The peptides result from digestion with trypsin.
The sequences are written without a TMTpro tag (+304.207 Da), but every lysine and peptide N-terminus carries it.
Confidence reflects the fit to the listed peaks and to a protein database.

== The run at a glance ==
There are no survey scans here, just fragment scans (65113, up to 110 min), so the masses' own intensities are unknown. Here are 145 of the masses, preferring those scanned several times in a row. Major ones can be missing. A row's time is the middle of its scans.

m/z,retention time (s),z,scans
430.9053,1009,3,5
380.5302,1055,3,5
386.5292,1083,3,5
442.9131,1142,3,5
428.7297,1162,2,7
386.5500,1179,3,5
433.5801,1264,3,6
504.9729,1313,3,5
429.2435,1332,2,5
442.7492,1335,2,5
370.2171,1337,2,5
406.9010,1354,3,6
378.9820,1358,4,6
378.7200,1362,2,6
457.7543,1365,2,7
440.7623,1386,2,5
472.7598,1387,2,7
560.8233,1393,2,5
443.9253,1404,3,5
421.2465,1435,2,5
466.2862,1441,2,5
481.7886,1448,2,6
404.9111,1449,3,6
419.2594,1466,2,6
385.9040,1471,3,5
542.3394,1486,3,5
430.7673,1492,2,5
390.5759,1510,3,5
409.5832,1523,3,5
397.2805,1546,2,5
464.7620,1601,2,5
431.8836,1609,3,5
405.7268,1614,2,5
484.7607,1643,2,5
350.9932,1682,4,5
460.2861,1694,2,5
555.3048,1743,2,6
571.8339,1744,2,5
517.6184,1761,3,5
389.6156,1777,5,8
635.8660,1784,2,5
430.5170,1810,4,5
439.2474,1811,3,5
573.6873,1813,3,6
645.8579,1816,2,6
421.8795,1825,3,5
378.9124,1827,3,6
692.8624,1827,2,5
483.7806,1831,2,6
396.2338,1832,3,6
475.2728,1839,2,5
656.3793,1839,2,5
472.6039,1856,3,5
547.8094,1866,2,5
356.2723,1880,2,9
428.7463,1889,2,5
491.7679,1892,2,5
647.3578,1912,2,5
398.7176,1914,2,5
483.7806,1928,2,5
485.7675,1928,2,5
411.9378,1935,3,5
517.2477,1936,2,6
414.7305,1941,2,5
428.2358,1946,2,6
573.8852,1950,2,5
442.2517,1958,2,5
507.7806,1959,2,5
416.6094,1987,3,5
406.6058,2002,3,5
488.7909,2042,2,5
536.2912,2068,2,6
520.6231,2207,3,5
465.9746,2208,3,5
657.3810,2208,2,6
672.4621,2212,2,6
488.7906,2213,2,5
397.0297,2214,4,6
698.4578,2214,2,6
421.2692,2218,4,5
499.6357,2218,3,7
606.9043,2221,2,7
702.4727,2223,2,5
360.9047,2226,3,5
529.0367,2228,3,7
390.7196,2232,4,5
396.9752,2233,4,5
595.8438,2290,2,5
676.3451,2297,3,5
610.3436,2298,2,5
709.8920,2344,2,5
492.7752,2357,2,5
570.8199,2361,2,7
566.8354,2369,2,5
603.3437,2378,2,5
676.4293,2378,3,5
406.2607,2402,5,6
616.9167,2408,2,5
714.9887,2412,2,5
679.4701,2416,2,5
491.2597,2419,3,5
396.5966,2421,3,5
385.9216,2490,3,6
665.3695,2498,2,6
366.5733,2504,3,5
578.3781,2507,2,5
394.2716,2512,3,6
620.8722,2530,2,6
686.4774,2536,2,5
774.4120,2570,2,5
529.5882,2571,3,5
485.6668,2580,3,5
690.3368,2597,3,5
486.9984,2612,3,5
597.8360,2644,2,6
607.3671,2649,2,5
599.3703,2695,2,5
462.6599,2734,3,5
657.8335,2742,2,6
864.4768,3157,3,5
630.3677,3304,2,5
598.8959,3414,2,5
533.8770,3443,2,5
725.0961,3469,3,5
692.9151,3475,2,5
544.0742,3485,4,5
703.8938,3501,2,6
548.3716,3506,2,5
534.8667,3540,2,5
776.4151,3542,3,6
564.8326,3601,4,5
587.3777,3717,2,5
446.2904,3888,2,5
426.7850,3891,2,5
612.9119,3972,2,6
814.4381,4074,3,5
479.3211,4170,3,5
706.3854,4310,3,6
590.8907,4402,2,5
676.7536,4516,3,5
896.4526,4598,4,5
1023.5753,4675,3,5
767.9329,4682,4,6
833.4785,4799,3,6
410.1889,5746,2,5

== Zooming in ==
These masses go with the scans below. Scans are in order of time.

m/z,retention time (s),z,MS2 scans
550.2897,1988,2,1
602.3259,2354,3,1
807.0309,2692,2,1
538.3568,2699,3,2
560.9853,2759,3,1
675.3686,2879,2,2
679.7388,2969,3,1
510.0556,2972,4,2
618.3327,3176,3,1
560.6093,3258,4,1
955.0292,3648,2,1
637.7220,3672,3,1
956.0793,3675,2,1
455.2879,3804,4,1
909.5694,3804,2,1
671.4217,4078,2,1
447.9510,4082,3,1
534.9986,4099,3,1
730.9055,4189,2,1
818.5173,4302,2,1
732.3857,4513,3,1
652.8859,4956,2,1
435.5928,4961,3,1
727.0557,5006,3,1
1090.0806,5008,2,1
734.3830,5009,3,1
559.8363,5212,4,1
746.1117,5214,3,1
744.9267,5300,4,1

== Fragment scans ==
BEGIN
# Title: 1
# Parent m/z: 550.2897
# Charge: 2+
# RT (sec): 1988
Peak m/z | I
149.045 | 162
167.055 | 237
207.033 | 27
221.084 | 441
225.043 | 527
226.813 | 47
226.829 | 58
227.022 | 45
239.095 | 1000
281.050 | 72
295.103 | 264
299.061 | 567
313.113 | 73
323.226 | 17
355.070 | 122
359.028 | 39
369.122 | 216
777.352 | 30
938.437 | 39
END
Possible identities: none found

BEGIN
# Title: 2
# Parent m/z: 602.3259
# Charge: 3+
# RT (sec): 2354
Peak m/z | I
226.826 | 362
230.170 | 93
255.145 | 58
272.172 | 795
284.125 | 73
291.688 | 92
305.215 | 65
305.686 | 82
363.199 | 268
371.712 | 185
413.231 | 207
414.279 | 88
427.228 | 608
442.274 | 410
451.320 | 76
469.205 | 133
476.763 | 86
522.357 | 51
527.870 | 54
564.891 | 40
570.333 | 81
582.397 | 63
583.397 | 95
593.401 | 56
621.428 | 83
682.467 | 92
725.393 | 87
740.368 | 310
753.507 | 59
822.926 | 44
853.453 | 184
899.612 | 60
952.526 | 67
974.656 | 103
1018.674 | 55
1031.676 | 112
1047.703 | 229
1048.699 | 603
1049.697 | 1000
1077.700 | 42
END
Possible identities: {"HPADQVIPQQDPR": 0.99}
Ion assignments: 272.172 [y2] | 740.368 [y6] | 442.274 [b1] | 305.686 [b3^2+] | 725.393 [b4] | 363.199 [b4^2+] | 853.453 [b5] | 427.228 [b5^2+] | 952.526 [b6] | 476.763 [b6^2+] | 255.145 [y2-NH3] | 414.279 [a1] | 284.125 [internal-PAD] | 469.205 [internal-PQQD] | 305.215 [whole tag]

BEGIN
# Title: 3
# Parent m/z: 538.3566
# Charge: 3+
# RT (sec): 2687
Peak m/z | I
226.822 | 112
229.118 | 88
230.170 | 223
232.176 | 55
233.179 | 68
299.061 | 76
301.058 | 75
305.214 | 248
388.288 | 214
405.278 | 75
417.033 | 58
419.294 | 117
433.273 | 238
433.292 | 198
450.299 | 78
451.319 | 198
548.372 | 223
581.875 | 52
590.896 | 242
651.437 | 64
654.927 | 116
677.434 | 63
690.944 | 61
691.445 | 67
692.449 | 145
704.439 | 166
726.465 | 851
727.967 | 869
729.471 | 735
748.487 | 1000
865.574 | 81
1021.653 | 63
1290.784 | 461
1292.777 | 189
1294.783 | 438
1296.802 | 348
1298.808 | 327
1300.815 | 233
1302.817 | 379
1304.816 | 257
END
Possible identities: {"GAKISPK": 0.95}
Ion assignments: 451.319 [y1] | 548.372 [y2] | 748.487 [y4] | 590.896 [y5^2+] | 433.273 [b2] | 865.574 [b3] | 433.292 [b3^2+] | 581.875 [b6^2+] | 405.278 [a2] | 305.214 [whole tag]

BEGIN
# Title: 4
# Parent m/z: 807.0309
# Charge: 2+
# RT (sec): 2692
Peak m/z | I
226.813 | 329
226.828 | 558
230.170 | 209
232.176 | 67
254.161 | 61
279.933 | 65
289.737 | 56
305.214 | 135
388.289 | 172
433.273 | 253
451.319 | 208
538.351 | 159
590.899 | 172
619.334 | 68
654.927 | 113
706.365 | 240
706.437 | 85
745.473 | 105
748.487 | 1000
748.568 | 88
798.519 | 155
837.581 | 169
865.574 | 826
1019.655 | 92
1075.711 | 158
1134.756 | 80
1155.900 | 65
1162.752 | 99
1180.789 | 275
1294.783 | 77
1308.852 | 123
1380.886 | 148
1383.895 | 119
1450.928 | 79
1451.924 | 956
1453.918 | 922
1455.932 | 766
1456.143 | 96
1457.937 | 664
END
Same neutral mass as scan 3, at another charge and at about the same time. Shared peaks include that scan's b2, b3, y1, y4 and y5^2+.
Possible identities: {"GAKISPK": 0.55}
Ion assignments: 451.319 [y1] | 748.487 [y4] | 1180.789 [y5] | 590.899 [y5^2+] | 433.273 [b2] | 865.574 [b3] | 1162.752 [b6] | 837.581 [a3] | 798.519 [parent-NH3^2+] | 305.214 [whole tag]

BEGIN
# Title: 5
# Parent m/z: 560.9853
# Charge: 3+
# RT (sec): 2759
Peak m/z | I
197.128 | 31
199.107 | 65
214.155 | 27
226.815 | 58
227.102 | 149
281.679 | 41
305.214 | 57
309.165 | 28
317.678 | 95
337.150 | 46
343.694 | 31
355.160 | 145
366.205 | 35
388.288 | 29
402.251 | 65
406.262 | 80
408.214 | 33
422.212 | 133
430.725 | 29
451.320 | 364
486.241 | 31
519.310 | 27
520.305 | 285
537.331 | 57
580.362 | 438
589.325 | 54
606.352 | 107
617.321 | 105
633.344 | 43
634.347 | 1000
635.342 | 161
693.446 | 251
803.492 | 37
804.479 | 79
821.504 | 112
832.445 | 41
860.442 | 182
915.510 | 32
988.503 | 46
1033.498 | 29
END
Possible identities: {"TNNPEQLEK": 0.99}
Ion assignments: 451.320 [y1] | 580.362 [y2] | 693.446 [y3] | 821.504 [y4] | 406.262 [b1] | 520.305 [b2] | 634.347 [b3] | 860.442 [b5] | 988.503 [b6] | 281.679 [y2-H2O^2+] | 803.492 [y4-H2O] | 804.479 [y4-NH3] | 402.251 [y4-H2O^2+] | 617.321 [b3-NH3] | 606.352 [a3] | 832.445 [a5] | 199.107 [internal-PE-CO] | 227.102 [internal-PE] | 337.150 [internal-PEQ-H2O] | 355.160 [internal-PEQ] | 305.214 [whole tag]

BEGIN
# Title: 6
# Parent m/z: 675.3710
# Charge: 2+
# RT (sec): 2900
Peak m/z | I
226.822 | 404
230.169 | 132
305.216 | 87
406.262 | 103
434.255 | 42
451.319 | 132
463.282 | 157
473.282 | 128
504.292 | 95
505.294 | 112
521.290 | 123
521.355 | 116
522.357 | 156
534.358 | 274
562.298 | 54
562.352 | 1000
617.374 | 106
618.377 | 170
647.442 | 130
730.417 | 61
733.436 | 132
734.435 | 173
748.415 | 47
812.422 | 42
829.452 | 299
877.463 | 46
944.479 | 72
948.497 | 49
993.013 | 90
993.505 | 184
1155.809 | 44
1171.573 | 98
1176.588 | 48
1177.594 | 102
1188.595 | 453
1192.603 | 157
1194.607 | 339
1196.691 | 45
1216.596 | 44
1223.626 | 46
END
Possible identities: {"TDINQ[Deamidated]ALNR": 0.99}
Ion assignments: 473.282 [y4] | 829.452 [y7] | 944.479 [y8] | 406.262 [b1] | 521.290 [b2] | 748.415 [b4] | 877.463 [b5] | 948.497 [b6] | 812.422 [y7-NH3] | 305.216 [whole tag]

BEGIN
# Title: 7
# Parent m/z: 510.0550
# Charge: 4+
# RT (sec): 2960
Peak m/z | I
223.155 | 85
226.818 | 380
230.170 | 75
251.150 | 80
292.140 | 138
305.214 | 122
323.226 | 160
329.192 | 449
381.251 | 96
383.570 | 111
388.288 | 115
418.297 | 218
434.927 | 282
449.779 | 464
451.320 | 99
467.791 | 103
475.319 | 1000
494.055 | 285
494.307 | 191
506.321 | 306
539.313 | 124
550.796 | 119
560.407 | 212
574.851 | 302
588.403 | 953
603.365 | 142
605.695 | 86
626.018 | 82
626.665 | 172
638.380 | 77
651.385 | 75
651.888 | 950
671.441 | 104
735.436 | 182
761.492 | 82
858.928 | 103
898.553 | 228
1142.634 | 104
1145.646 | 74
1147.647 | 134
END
Possible identities: {"IGIM[Oxidation]PGHIHKPGR": 0.99}
Ion assignments: 329.192 [y3] | 761.492 [y4] | 381.251 [y4^2+] | 898.553 [y5] | 449.779 [y5^2+] | 506.321 [y6^2+] | 574.851 [y7^2+] | 383.570 [y7^3+] | 603.365 [y8^2+] | 651.888 [y9^2+] | 434.927 [y9^3+] | 418.297 [b1] | 475.319 [b2] | 588.403 [b3] | 735.436 [b4] | 671.441 [b4-CH4SO] | 560.407 [a3] | 494.055 [parent-CH4SO^4+] | 223.155 [internal-HI-CO] | 251.150 [internal-HI] | 292.140 [internal-PGH] | 305.214 [whole tag] | 494.307 [parent-CH4SO^4+ M+1]

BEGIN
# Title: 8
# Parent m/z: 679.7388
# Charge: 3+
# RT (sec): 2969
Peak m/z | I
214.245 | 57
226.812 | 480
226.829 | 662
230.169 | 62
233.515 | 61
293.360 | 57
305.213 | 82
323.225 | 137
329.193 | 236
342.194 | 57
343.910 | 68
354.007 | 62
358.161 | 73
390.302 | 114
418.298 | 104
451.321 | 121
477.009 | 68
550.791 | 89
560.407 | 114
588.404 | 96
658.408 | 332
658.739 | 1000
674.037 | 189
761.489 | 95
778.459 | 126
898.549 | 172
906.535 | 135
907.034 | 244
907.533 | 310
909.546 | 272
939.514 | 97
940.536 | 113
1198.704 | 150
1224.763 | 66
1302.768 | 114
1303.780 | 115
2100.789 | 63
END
Same neutral mass as scan 7, in a different charge state and at about the same time. Shared peaks include that scan's b1, b3, y3, y4 and y5.
Possible identities: {"IGIM[Oxidation]PGHIHKPGR": 0.99}
Ion assignments: 329.193 [y3] | 761.489 [y4] | 898.549 [y5] | 1302.768 [y9] | 418.298 [b1] | 588.404 [b3] | 390.302 [a1] | 560.407 [a3] | 658.408 [parent-CH4SO^3+] | 305.213 [whole tag] | 1303.780 [y9 M+1]

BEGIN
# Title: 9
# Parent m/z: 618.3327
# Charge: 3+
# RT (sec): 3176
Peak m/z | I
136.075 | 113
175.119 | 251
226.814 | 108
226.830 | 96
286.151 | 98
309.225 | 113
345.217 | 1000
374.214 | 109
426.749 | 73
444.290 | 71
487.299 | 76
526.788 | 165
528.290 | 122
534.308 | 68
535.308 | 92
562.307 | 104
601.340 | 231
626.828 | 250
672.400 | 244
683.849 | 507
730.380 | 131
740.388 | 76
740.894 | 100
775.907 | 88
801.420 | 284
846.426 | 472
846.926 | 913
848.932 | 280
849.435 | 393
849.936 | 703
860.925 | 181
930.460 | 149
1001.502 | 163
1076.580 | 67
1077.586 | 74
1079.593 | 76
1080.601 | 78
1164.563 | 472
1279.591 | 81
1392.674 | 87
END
Possible identities: {"RIDYAEAENLAQR": 0.99}
Ion assignments: 175.119 [y1] | 374.214 [y3] | 487.299 [y4] | 601.340 [y5] | 730.380 [y6] | 801.420 [y7] | 930.460 [y8] | 1001.502 [y9] | 1164.563 [y10] | 1279.591 [y11] | 1392.674 [y12] | 345.217 [b3^2+] | 426.749 [b4^2+] | 526.788 [b6^2+] | 562.307 [b7^2+] | 626.828 [b8^2+] | 683.849 [b9^2+] | 740.388 [b10^2+] | 775.907 [b11^2+] | 286.151 [y2-NH3] | 672.400 [b3-NH3] | 136.075 [imm Y] | 740.894 [b10^2+ M+1]

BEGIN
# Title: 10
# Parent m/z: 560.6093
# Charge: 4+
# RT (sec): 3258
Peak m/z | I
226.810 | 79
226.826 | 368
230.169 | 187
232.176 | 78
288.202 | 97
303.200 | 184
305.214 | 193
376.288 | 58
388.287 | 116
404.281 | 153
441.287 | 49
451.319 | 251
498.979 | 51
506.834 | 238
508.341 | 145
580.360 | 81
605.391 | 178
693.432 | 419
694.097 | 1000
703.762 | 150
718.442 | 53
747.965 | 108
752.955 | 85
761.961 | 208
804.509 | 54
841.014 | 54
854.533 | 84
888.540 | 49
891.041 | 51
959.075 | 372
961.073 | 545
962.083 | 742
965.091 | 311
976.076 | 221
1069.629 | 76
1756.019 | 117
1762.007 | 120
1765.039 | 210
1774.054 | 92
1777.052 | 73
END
Possible identities: {"VLKYDKEK": 0.80}
Ion assignments: 451.319 [y1] | 580.360 [y2] | 506.834 [y3^2+] | 404.281 [b1] | 376.288 [a1] | 305.214 [whole tag]

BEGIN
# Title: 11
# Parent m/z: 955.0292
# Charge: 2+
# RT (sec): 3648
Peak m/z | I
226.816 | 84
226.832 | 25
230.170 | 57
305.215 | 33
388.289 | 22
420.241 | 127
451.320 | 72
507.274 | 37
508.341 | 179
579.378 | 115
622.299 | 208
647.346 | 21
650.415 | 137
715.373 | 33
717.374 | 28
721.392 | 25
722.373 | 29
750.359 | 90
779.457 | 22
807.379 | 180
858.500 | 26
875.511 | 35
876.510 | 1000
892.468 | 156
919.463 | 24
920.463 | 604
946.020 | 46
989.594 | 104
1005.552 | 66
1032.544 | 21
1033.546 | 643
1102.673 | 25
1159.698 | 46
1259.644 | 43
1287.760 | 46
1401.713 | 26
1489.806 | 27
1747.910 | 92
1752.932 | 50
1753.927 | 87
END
Possible identities: {"DSDQGLIPEAAGK": 0.99}
Ion assignments: 451.320 [y1] | 508.341 [y2] | 579.378 [y3] | 650.415 [y4] | 779.457 [y5] | 876.510 [y6] | 989.594 [y7] | 1102.673 [y8] | 1159.698 [y9] | 1287.760 [y10] | 1489.806 [y12] | 420.241 [b1] | 507.274 [b2] | 622.299 [b3] | 750.359 [b4] | 807.379 [b5] | 920.463 [b6] | 1033.546 [b7] | 1259.644 [b9] | 1401.713 [b11] | 858.500 [y6-H2O] | 892.468 [a6] | 1005.552 [a7] | 946.020 [parent-H2O^2+] | 305.215 [whole tag]

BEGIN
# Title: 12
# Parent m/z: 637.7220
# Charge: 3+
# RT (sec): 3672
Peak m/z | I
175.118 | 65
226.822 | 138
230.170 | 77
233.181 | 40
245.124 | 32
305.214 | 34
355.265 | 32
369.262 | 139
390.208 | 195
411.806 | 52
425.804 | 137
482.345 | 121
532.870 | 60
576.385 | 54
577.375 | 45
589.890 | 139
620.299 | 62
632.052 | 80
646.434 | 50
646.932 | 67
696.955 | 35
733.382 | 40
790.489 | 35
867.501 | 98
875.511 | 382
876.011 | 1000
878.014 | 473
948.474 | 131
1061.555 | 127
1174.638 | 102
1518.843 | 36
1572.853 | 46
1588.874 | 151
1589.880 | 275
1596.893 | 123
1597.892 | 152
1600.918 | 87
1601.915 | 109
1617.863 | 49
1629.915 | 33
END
Possible identities: {"KIITNLTEGASR": 0.99}
Ion assignments: 175.118 [y1] | 390.208 [y4] | 620.299 [y6] | 733.382 [y7] | 948.474 [y9] | 1061.555 [y10] | 1174.638 [y11] | 369.262 [b1^2+] | 425.804 [b2^2+] | 482.345 [b3^2+] | 532.870 [b4^2+] | 589.890 [b5^2+] | 646.434 [b6^2+] | 696.955 [b7^2+] | 245.124 [y2-NH3] | 305.214 [whole tag] | 646.932 [b6^2+ M+1]

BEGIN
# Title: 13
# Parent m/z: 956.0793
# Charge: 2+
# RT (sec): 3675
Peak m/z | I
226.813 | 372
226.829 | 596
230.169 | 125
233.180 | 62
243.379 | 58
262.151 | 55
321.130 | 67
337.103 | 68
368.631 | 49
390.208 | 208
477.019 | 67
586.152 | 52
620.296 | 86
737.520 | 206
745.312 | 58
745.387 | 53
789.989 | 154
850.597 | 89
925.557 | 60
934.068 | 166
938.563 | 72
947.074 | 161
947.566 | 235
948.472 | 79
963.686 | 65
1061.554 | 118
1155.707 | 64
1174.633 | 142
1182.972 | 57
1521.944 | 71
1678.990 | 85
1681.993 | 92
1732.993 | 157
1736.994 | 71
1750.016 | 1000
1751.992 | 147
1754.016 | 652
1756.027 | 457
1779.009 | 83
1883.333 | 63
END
The same neutral mass as scan 12, in a different charge state and at about the same time. Recurring here: scan 12's y4, y6, y9, y10 and y11.
Possible identities: {"KIITNLTEGASR": 0.99}
Ion assignments: 262.151 [y2] | 390.208 [y4] | 620.296 [y6] | 948.472 [y9] | 1061.554 [y10] | 1174.633 [y11] | 737.520 [b1] | 850.597 [b2] | 963.686 [b3] | 1521.944 [b8] | 789.989 [b9^2+] | 947.074 [parent-H2O^2+] | 947.566 [parent-NH3^2+]

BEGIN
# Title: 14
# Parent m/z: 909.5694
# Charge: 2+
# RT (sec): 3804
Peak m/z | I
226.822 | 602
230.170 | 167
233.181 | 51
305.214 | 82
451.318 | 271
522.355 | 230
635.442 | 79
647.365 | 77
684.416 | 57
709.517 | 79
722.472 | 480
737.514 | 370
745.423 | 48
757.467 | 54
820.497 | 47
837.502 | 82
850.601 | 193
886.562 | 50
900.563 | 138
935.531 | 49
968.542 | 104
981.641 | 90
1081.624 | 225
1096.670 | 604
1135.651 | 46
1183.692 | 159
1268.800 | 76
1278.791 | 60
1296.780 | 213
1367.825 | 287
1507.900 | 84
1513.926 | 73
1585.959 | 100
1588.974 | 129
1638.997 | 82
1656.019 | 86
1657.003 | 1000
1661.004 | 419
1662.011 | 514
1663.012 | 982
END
Possible identities: {"KLMDSIAK": 0.99}
Ion assignments: 451.318 [y1] | 522.355 [y2] | 635.442 [y3] | 722.472 [y4] | 837.502 [y5] | 968.542 [y6] | 1081.624 [y7] | 737.514 [b1] | 850.601 [b2] | 981.641 [b3] | 1096.670 [b4] | 1183.692 [b5] | 1296.780 [b6] | 1367.825 [b7] | 684.416 [b7^2+] | 1278.791 [b6-H2O] | 709.517 [a1] | 900.563 [parent-H2O^2+] | 305.214 [whole tag]

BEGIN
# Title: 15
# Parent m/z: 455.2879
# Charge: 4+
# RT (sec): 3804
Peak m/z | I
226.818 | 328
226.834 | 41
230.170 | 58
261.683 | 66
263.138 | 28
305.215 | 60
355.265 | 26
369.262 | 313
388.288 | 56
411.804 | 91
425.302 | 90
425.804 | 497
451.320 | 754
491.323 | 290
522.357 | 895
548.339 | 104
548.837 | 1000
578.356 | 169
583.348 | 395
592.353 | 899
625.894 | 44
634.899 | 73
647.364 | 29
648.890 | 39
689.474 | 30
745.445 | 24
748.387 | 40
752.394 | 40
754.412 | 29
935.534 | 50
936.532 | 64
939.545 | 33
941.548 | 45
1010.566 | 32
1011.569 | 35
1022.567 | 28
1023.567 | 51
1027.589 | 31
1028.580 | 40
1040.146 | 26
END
Possible identities: {"KLMDSIAK": 0.99}
Ion assignments: 451.320 [y1] | 522.357 [y2] | 261.683 [y2^2+] | 369.262 [b1^2+] | 425.804 [b2^2+] | 491.323 [b3^2+] | 548.837 [b4^2+] | 592.353 [b5^2+] | 648.890 [b6^2+] | 583.348 [b5-H2O^2+] | 305.215 [whole tag]

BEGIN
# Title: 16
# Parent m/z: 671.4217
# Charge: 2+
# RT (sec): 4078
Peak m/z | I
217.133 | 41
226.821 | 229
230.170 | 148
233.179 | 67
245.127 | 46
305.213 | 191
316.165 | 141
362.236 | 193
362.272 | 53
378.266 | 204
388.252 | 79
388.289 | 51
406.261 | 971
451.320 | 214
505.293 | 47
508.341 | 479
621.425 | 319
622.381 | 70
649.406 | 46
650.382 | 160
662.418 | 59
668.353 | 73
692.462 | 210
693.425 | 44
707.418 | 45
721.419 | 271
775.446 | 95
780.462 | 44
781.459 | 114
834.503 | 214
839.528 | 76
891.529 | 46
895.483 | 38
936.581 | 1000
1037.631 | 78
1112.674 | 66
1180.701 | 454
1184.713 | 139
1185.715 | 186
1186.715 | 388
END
Possible identities: {"TPFALGK": 0.99}
Ion assignments: 451.320 [y1] | 508.341 [y2] | 621.425 [y3] | 692.462 [y4] | 839.528 [y5] | 936.581 [y6] | 406.261 [b1] | 650.382 [b3] | 721.419 [b4] | 834.503 [b5] | 891.529 [b6] | 378.266 [a1] | 693.425 [a4] | 662.418 [parent-H2O^2+] | 217.133 [internal-PF-CO] | 245.127 [internal-PF] | 316.165 [internal-PFA] | 305.213 [whole tag]

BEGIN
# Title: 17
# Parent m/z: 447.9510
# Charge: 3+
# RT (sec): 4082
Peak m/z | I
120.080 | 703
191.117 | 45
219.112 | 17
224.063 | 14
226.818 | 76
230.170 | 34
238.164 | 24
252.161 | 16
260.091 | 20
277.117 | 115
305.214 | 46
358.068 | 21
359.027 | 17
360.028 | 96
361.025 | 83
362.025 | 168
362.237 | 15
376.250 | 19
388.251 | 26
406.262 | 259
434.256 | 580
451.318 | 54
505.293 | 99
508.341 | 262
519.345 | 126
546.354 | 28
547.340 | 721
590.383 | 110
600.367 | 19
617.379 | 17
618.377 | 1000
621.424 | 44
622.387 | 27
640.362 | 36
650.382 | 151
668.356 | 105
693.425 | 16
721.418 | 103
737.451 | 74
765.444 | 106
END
The same neutral mass as scan 16, at another charge and at about the same time. The peaks in common include scan 16's b1, b3, b4, y1, y2 and y3.
Possible identities: {"TPFALGK": 0.98}
Ion assignments: 451.318 [y1] | 508.341 [y2] | 621.424 [y3] | 406.262 [b1] | 650.382 [b3] | 721.418 [b4] | 622.387 [a3] | 693.425 [a4] | 120.080 [imm F] | 305.214 [whole tag]

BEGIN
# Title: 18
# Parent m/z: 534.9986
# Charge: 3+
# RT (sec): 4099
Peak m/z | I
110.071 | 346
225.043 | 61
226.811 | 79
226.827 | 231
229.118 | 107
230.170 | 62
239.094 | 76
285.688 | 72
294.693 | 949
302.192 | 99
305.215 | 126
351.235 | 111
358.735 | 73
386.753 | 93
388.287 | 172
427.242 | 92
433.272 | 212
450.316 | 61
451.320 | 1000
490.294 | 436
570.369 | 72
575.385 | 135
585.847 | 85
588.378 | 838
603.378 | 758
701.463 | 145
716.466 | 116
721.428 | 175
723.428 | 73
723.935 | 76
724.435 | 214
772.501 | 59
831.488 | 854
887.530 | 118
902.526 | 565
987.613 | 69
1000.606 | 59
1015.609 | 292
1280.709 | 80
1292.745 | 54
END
Possible identities: {"QGLLDALHK": 0.99}
Ion assignments: 451.320 [y1] | 588.378 [y2] | 294.693 [y2^2+] | 701.463 [y3] | 351.235 [y3^2+] | 772.501 [y4] | 386.753 [y4^2+] | 887.530 [y5] | 1000.606 [y6] | 433.272 [b1] | 490.294 [b2] | 603.378 [b3] | 716.466 [b4] | 831.488 [b5] | 902.526 [b6] | 1015.609 [b7] | 570.369 [y2-H2O] | 575.385 [a3] | 987.613 [a7] | 229.118 [internal-LD] | 110.071 [imm H] | 305.215 [whole tag]

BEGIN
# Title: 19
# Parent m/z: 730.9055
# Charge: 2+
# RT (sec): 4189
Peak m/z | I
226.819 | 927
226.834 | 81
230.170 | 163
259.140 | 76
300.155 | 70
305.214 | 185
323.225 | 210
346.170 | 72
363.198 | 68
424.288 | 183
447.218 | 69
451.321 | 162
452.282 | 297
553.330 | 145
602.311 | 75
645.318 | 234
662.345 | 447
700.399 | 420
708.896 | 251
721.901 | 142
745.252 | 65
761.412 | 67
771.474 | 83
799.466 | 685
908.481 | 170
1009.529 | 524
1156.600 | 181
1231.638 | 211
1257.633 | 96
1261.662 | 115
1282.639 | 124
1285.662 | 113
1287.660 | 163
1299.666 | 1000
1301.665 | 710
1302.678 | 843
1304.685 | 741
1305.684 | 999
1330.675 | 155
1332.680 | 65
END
Possible identities: {"FTFVPTTSTR": 0.99}
Ion assignments: 363.198 [y3] | 662.345 [y6] | 761.412 [y7] | 908.481 [y8] | 1009.529 [y9] | 452.282 [b1] | 553.330 [b2] | 700.399 [b3] | 799.466 [b4] | 259.140 [y2-NH3] | 346.170 [y3-NH3] | 447.218 [y4-NH3] | 645.318 [y6-NH3] | 424.288 [a1] | 771.474 [a4] | 721.901 [parent-H2O^2+] | 300.155 [internal-PTT] | 305.214 [whole tag]

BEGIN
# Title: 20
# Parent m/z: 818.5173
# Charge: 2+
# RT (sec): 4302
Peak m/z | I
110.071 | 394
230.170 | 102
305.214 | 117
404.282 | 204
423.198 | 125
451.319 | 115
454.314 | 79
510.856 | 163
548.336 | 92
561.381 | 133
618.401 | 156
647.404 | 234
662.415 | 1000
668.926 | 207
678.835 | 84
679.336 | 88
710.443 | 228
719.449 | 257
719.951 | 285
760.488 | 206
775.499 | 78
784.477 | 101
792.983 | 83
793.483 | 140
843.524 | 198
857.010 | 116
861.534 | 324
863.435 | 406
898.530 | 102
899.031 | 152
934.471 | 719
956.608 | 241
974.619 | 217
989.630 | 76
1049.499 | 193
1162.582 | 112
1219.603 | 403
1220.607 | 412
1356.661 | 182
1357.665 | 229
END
Possible identities: {"VSGVLTIPNK": 0.99}
Ion assignments: 451.319 [y1] | 662.415 [y3] | 775.499 [y4] | 989.630 [y6] | 404.282 [b1] | 548.336 [b3] | 647.404 [b4] | 760.488 [b5] | 861.534 [b6] | 974.619 [b7] | 843.524 [b6-H2O] | 956.608 [b7-H2O] | 305.214 [whole tag]
Probable second peptide in the scan: KLGLTNTTFQTVHGLDAPGQFSTAR, 4+, precursor 817.95. Ions: 863.435 [y8] | 934.471 [y9] | 1049.499 [y10] | 1162.582 [y11] | 1219.603 [y12] | 1356.661 [y13]

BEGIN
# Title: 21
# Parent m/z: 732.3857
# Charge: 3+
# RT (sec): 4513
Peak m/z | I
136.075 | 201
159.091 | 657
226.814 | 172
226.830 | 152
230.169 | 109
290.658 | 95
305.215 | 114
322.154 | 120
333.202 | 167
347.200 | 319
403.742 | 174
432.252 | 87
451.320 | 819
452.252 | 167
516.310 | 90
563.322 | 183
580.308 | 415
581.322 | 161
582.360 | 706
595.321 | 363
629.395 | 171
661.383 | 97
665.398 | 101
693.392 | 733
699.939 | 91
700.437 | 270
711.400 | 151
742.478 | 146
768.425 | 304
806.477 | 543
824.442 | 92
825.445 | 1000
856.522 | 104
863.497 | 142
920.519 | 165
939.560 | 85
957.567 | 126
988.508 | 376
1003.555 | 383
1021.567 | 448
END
Possible identities: {"M[Oxidation]QLIGGTWYGGEMK": 0.99}
Ion assignments: 451.320 [y1] | 582.360 [y2] | 711.400 [y3] | 768.425 [y4] | 825.445 [y5] | 988.508 [y6] | 452.252 [b1] | 580.308 [b2] | 693.392 [b3] | 806.477 [b4] | 863.497 [b5] | 920.519 [b6] | 1021.567 [b7] | 347.200 [y3-H2O^2+] | 516.310 [b2-CH4SO] | 629.395 [b3-CH4SO] | 742.478 [b4-CH4SO] | 856.522 [b6-CH4SO] | 957.567 [b7-CH4SO] | 1003.555 [b7-H2O] | 665.398 [a3] | 136.075 [imm Y] | 159.091 [imm W] | 305.215 [whole tag]

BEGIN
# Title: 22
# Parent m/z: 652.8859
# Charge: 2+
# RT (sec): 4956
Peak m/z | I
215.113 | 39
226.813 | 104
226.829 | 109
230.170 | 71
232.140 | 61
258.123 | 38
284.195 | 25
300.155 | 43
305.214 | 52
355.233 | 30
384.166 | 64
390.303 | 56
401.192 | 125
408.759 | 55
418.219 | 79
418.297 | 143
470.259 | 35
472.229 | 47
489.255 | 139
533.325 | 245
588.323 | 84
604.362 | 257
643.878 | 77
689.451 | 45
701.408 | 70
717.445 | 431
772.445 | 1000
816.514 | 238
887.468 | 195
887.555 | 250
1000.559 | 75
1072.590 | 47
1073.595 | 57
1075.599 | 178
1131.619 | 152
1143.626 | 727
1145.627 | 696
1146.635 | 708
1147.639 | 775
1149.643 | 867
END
Possible identities: {"LDAIVAWGR": 0.99}
Ion assignments: 232.140 [y2] | 418.219 [y3] | 489.255 [y4] | 588.323 [y5] | 701.408 [y6] | 772.445 [y7] | 887.468 [y8] | 418.297 [b1] | 533.325 [b2] | 604.362 [b3] | 717.445 [b4] | 816.514 [b5] | 887.555 [b6] | 215.113 [y2-NH3] | 401.192 [y3-NH3] | 472.229 [y4-NH3] | 390.303 [a1] | 689.451 [a4] | 643.878 [parent-H2O^2+] | 258.123 [internal-AW] | 284.195 [internal-AIV] | 300.155 [internal-DAI] | 355.233 [internal-AIVA] | 305.214 [whole tag]

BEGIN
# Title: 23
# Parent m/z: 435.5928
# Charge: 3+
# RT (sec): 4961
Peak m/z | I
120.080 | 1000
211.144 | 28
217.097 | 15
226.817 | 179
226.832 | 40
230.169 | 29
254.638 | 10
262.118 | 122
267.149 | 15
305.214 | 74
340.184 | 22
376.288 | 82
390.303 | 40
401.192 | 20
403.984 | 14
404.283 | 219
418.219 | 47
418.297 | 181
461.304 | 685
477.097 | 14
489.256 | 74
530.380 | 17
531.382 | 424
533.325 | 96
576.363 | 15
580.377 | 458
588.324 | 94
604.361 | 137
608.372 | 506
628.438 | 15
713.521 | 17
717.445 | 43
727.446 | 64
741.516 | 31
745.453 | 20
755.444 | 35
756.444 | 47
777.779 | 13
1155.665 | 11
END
The same neutral mass as scan 22, at another charge and at about the same time. Recurring here: scan 22's b1, b2, b3, b4, y3, y4 and y5.
Possible identities: {"LDAIVAWGR": 0.99}
Ion assignments: 418.219 [y3] | 489.256 [y4] | 588.324 [y5] | 418.297 [b1] | 533.325 [b2] | 604.361 [b3] | 717.445 [b4] | 401.192 [y3-NH3] | 390.303 [a1] | 576.363 [a3] | 305.214 [whole tag]

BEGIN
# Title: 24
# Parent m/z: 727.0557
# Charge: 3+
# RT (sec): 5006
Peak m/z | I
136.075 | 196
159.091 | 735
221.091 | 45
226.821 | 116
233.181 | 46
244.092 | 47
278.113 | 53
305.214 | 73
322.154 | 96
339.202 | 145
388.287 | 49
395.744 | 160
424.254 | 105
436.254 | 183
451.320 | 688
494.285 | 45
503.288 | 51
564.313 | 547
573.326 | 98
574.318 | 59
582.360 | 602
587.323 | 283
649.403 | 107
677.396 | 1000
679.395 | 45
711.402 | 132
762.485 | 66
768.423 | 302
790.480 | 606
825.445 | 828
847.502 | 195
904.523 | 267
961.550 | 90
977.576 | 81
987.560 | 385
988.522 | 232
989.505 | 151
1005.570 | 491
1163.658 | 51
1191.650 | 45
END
Against scan 21, this peptide measures about 15.99 Da lighter. The peaks in common include scan 21's y1, y2, y3, y4 and y5. Shifted by that mass: scan 21's b1 to 436.254, b2 to 564.313, b3 to 677.396, b4 to 790.480, b5 to 847.502.
Possible identities: {"MQLIGGTWYGGEMK": 0.99}
Ion assignments: 451.320 [y1] | 582.360 [y2] | 711.402 [y3] | 768.423 [y4] | 825.445 [y5] | 436.254 [b1] | 564.313 [b2] | 677.396 [b3] | 790.480 [b4] | 847.502 [b5] | 904.523 [b6] | 1005.570 [b7] | 1191.650 [b8] | 987.560 [b7-H2O] | 649.403 [a3] | 762.485 [a4] | 977.576 [a7] | 1163.658 [a8] | 221.091 [internal-YG] | 244.092 [internal-GGE] | 278.113 [internal-YGG] | 136.075 [imm Y] | 159.091 [imm W] | 305.214 [whole tag]

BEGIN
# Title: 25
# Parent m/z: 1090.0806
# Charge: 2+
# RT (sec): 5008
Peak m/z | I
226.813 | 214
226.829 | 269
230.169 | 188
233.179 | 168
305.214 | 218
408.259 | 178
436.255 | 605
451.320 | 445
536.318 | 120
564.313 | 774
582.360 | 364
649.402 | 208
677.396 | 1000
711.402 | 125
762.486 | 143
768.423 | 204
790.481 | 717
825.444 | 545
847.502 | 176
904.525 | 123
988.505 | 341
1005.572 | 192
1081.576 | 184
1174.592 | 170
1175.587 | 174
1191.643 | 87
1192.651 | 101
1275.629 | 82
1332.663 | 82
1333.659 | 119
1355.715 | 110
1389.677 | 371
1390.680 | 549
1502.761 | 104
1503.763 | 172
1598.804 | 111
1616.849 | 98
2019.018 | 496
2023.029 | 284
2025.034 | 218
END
The same neutral mass as scan 24, at another charge and at about the same time. Recurring here: that scan's b6, b7, b8, y1, y2, y3, y4 and y5.
Possible identities: {"MQLIGGTWYGGEMK": 0.99}
Ion assignments: 451.320 [y1] | 582.360 [y2] | 711.402 [y3] | 768.423 [y4] | 825.444 [y5] | 988.505 [y6] | 1174.592 [y7] | 1275.629 [y8] | 1332.663 [y9] | 1389.677 [y10] | 1502.761 [y11] | 436.255 [b1] | 564.313 [b2] | 677.396 [b3] | 790.481 [b4] | 847.502 [b5] | 904.525 [b6] | 1005.572 [b7] | 1191.643 [b8] | 408.259 [a1] | 536.318 [a2] | 649.402 [a3] | 762.486 [a4] | 305.214 [whole tag] | 1175.587 [y7 M+1] | 1192.651 [b8 M+1] | 1333.659 [y9 M+1] | 1390.680 [y10 M+1] | 1503.763 [y11 M+1]

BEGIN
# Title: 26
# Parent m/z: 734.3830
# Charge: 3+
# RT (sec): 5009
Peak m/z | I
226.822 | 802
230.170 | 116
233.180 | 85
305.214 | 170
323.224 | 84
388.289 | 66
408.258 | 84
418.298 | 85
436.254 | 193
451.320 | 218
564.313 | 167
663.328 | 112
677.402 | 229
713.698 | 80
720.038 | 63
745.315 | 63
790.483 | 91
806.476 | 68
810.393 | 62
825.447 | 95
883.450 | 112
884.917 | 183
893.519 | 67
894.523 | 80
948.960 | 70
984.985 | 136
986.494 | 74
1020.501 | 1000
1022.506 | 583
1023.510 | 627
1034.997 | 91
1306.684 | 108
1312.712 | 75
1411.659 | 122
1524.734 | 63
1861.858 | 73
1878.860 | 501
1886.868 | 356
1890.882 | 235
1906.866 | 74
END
Possible identities: {"MQLIGGTWYGGEMK with a sodium ion in place of a proton (+21.982 Da) (unlocalised)": 0.40}
Ion assignments: 451.320 [y1] | 1411.659 [y10] | 1524.734 [y11] | 883.450 [y13^2+] | 436.254 [b1] | 564.313 [b2] | 677.402 [b3] | 790.483 [b4] | 408.258 [a1] | 305.214 [whole tag]

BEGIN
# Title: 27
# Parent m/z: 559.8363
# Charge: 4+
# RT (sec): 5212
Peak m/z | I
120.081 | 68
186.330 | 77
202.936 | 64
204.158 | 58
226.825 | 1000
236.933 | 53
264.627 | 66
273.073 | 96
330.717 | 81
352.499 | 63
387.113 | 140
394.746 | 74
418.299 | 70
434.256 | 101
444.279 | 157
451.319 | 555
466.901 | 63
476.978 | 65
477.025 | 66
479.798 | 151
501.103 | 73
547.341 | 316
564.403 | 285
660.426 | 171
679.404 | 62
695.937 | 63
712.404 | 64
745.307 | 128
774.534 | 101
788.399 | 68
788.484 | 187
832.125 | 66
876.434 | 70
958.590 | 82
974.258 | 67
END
Possible identities: {"ELIQVAM[Oxidation]AQASPLIK": 0.80, "ELIQVAMAQSSPLIK": 0.10}
Ion assignments, assuming the first: 451.319 [y1] | 564.403 [y2] | 774.534 [y4] | 434.256 [b1] | 547.341 [b2] | 660.426 [b3] | 788.484 [b4] | 958.590 [b6]

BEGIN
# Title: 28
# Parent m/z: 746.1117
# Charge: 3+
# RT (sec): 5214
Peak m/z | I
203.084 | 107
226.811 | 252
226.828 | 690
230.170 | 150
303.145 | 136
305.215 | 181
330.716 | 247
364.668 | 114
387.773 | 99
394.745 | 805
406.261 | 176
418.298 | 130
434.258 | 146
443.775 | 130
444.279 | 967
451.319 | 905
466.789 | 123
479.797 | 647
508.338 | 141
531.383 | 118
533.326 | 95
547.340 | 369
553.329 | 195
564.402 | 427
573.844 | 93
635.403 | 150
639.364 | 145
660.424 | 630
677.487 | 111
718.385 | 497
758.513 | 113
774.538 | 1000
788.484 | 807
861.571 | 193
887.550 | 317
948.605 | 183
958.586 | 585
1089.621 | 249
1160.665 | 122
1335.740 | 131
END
Possible identities: {"ELIQVAMAQSSPLIK": 0.99}
Ion assignments: 451.319 [y1] | 564.402 [y2] | 677.487 [y3] | 774.538 [y4] | 387.773 [y4^2+] | 861.571 [y5] | 948.605 [y6] | 434.258 [b1] | 547.340 [b2] | 660.424 [b3] | 788.484 [b4] | 887.550 [b5] | 958.586 [b6] | 1089.621 [b7] | 1160.665 [b8] | 406.261 [a1] | 203.084 [internal-AM] | 305.215 [whole tag]

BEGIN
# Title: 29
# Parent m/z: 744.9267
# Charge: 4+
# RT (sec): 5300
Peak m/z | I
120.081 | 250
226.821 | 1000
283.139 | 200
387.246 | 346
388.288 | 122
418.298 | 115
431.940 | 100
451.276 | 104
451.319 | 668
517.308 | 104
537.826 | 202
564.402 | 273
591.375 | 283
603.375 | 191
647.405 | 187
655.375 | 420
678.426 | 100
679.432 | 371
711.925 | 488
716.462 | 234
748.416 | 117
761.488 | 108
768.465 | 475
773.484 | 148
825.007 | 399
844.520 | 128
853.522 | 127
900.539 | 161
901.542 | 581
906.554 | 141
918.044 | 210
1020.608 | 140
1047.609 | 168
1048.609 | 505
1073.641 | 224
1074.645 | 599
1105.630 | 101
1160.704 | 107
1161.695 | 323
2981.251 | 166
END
Possible identities: {"SLNEIKEILGEM[Oxidation]GLGLGM[Oxidation]K": 0.98}
Ion assignments: 451.319 [y1] | 655.375 [y3] | 768.465 [y4] | 748.416 [b4] | 647.405 [b6^2+] | 711.925 [b7^2+] | 825.007 [b9^2+] | 853.522 [b10^2+] | 918.044 [b11^2+] | 761.488 [y5-CH4SO] | 844.520 [b10-H2O^2+] | 591.375 [a3]
Probable second peptide in the scan: IQGIGAGFIPANLDLK, 3+, precursor 745.78. Ions: 564.402 [y2] | 603.375 [b3] | 679.432 [y3] | 716.462 [b4] | 773.484 [b5] | 901.542 [b7] | 906.554 [y5] | 1048.609 [b8] | 1074.645 [y7] | 1161.695 [b9]

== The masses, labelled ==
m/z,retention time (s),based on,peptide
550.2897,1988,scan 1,unlabelled
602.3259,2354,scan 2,HPADQVIPQQDPR
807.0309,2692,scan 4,GAKISPK (uncertain)
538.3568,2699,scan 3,GAKISPK
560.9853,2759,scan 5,TNNPEQLEK
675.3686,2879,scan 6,TDINQ[Deamidated]ALNR
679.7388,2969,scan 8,IGIM[Oxidation]PGHIHKPGR
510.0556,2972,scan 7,IGIM[Oxidation]PGHIHKPGR
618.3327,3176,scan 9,RIDYAEAENLAQR
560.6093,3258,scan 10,VLKYDKEK (uncertain)
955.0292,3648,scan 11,DSDQGLIPEAAGK
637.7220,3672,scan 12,KIITNLTEGASR
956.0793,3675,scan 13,KIITNLTEGASR
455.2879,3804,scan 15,KLMDSIAK
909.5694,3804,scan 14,KLMDSIAK
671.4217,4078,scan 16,TPFALGK
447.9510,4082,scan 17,TPFALGK
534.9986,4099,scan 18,QGLLDALHK
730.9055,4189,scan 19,FTFVPTTSTR
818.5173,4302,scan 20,VSGVLTIPNK
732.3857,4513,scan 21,M[Oxidation]QLIGGTWYGGEMK
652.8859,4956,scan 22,LDAIVAWGR
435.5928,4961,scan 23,LDAIVAWGR
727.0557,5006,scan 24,MQLIGGTWYGGEMK
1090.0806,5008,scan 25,MQLIGGTWYGGEMK
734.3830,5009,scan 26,MQLIGGTWYGGEMK + a sodium ion in place of a proton (+21.982 Da) (site open) (only a guess)
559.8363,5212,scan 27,ELIQVAM[Oxidation]AQASPLIK (uncertain)
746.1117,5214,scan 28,ELIQVAMAQSSPLIK
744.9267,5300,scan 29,SLNEIKEILGEM[Oxidation]GLGLGM[Oxidation]K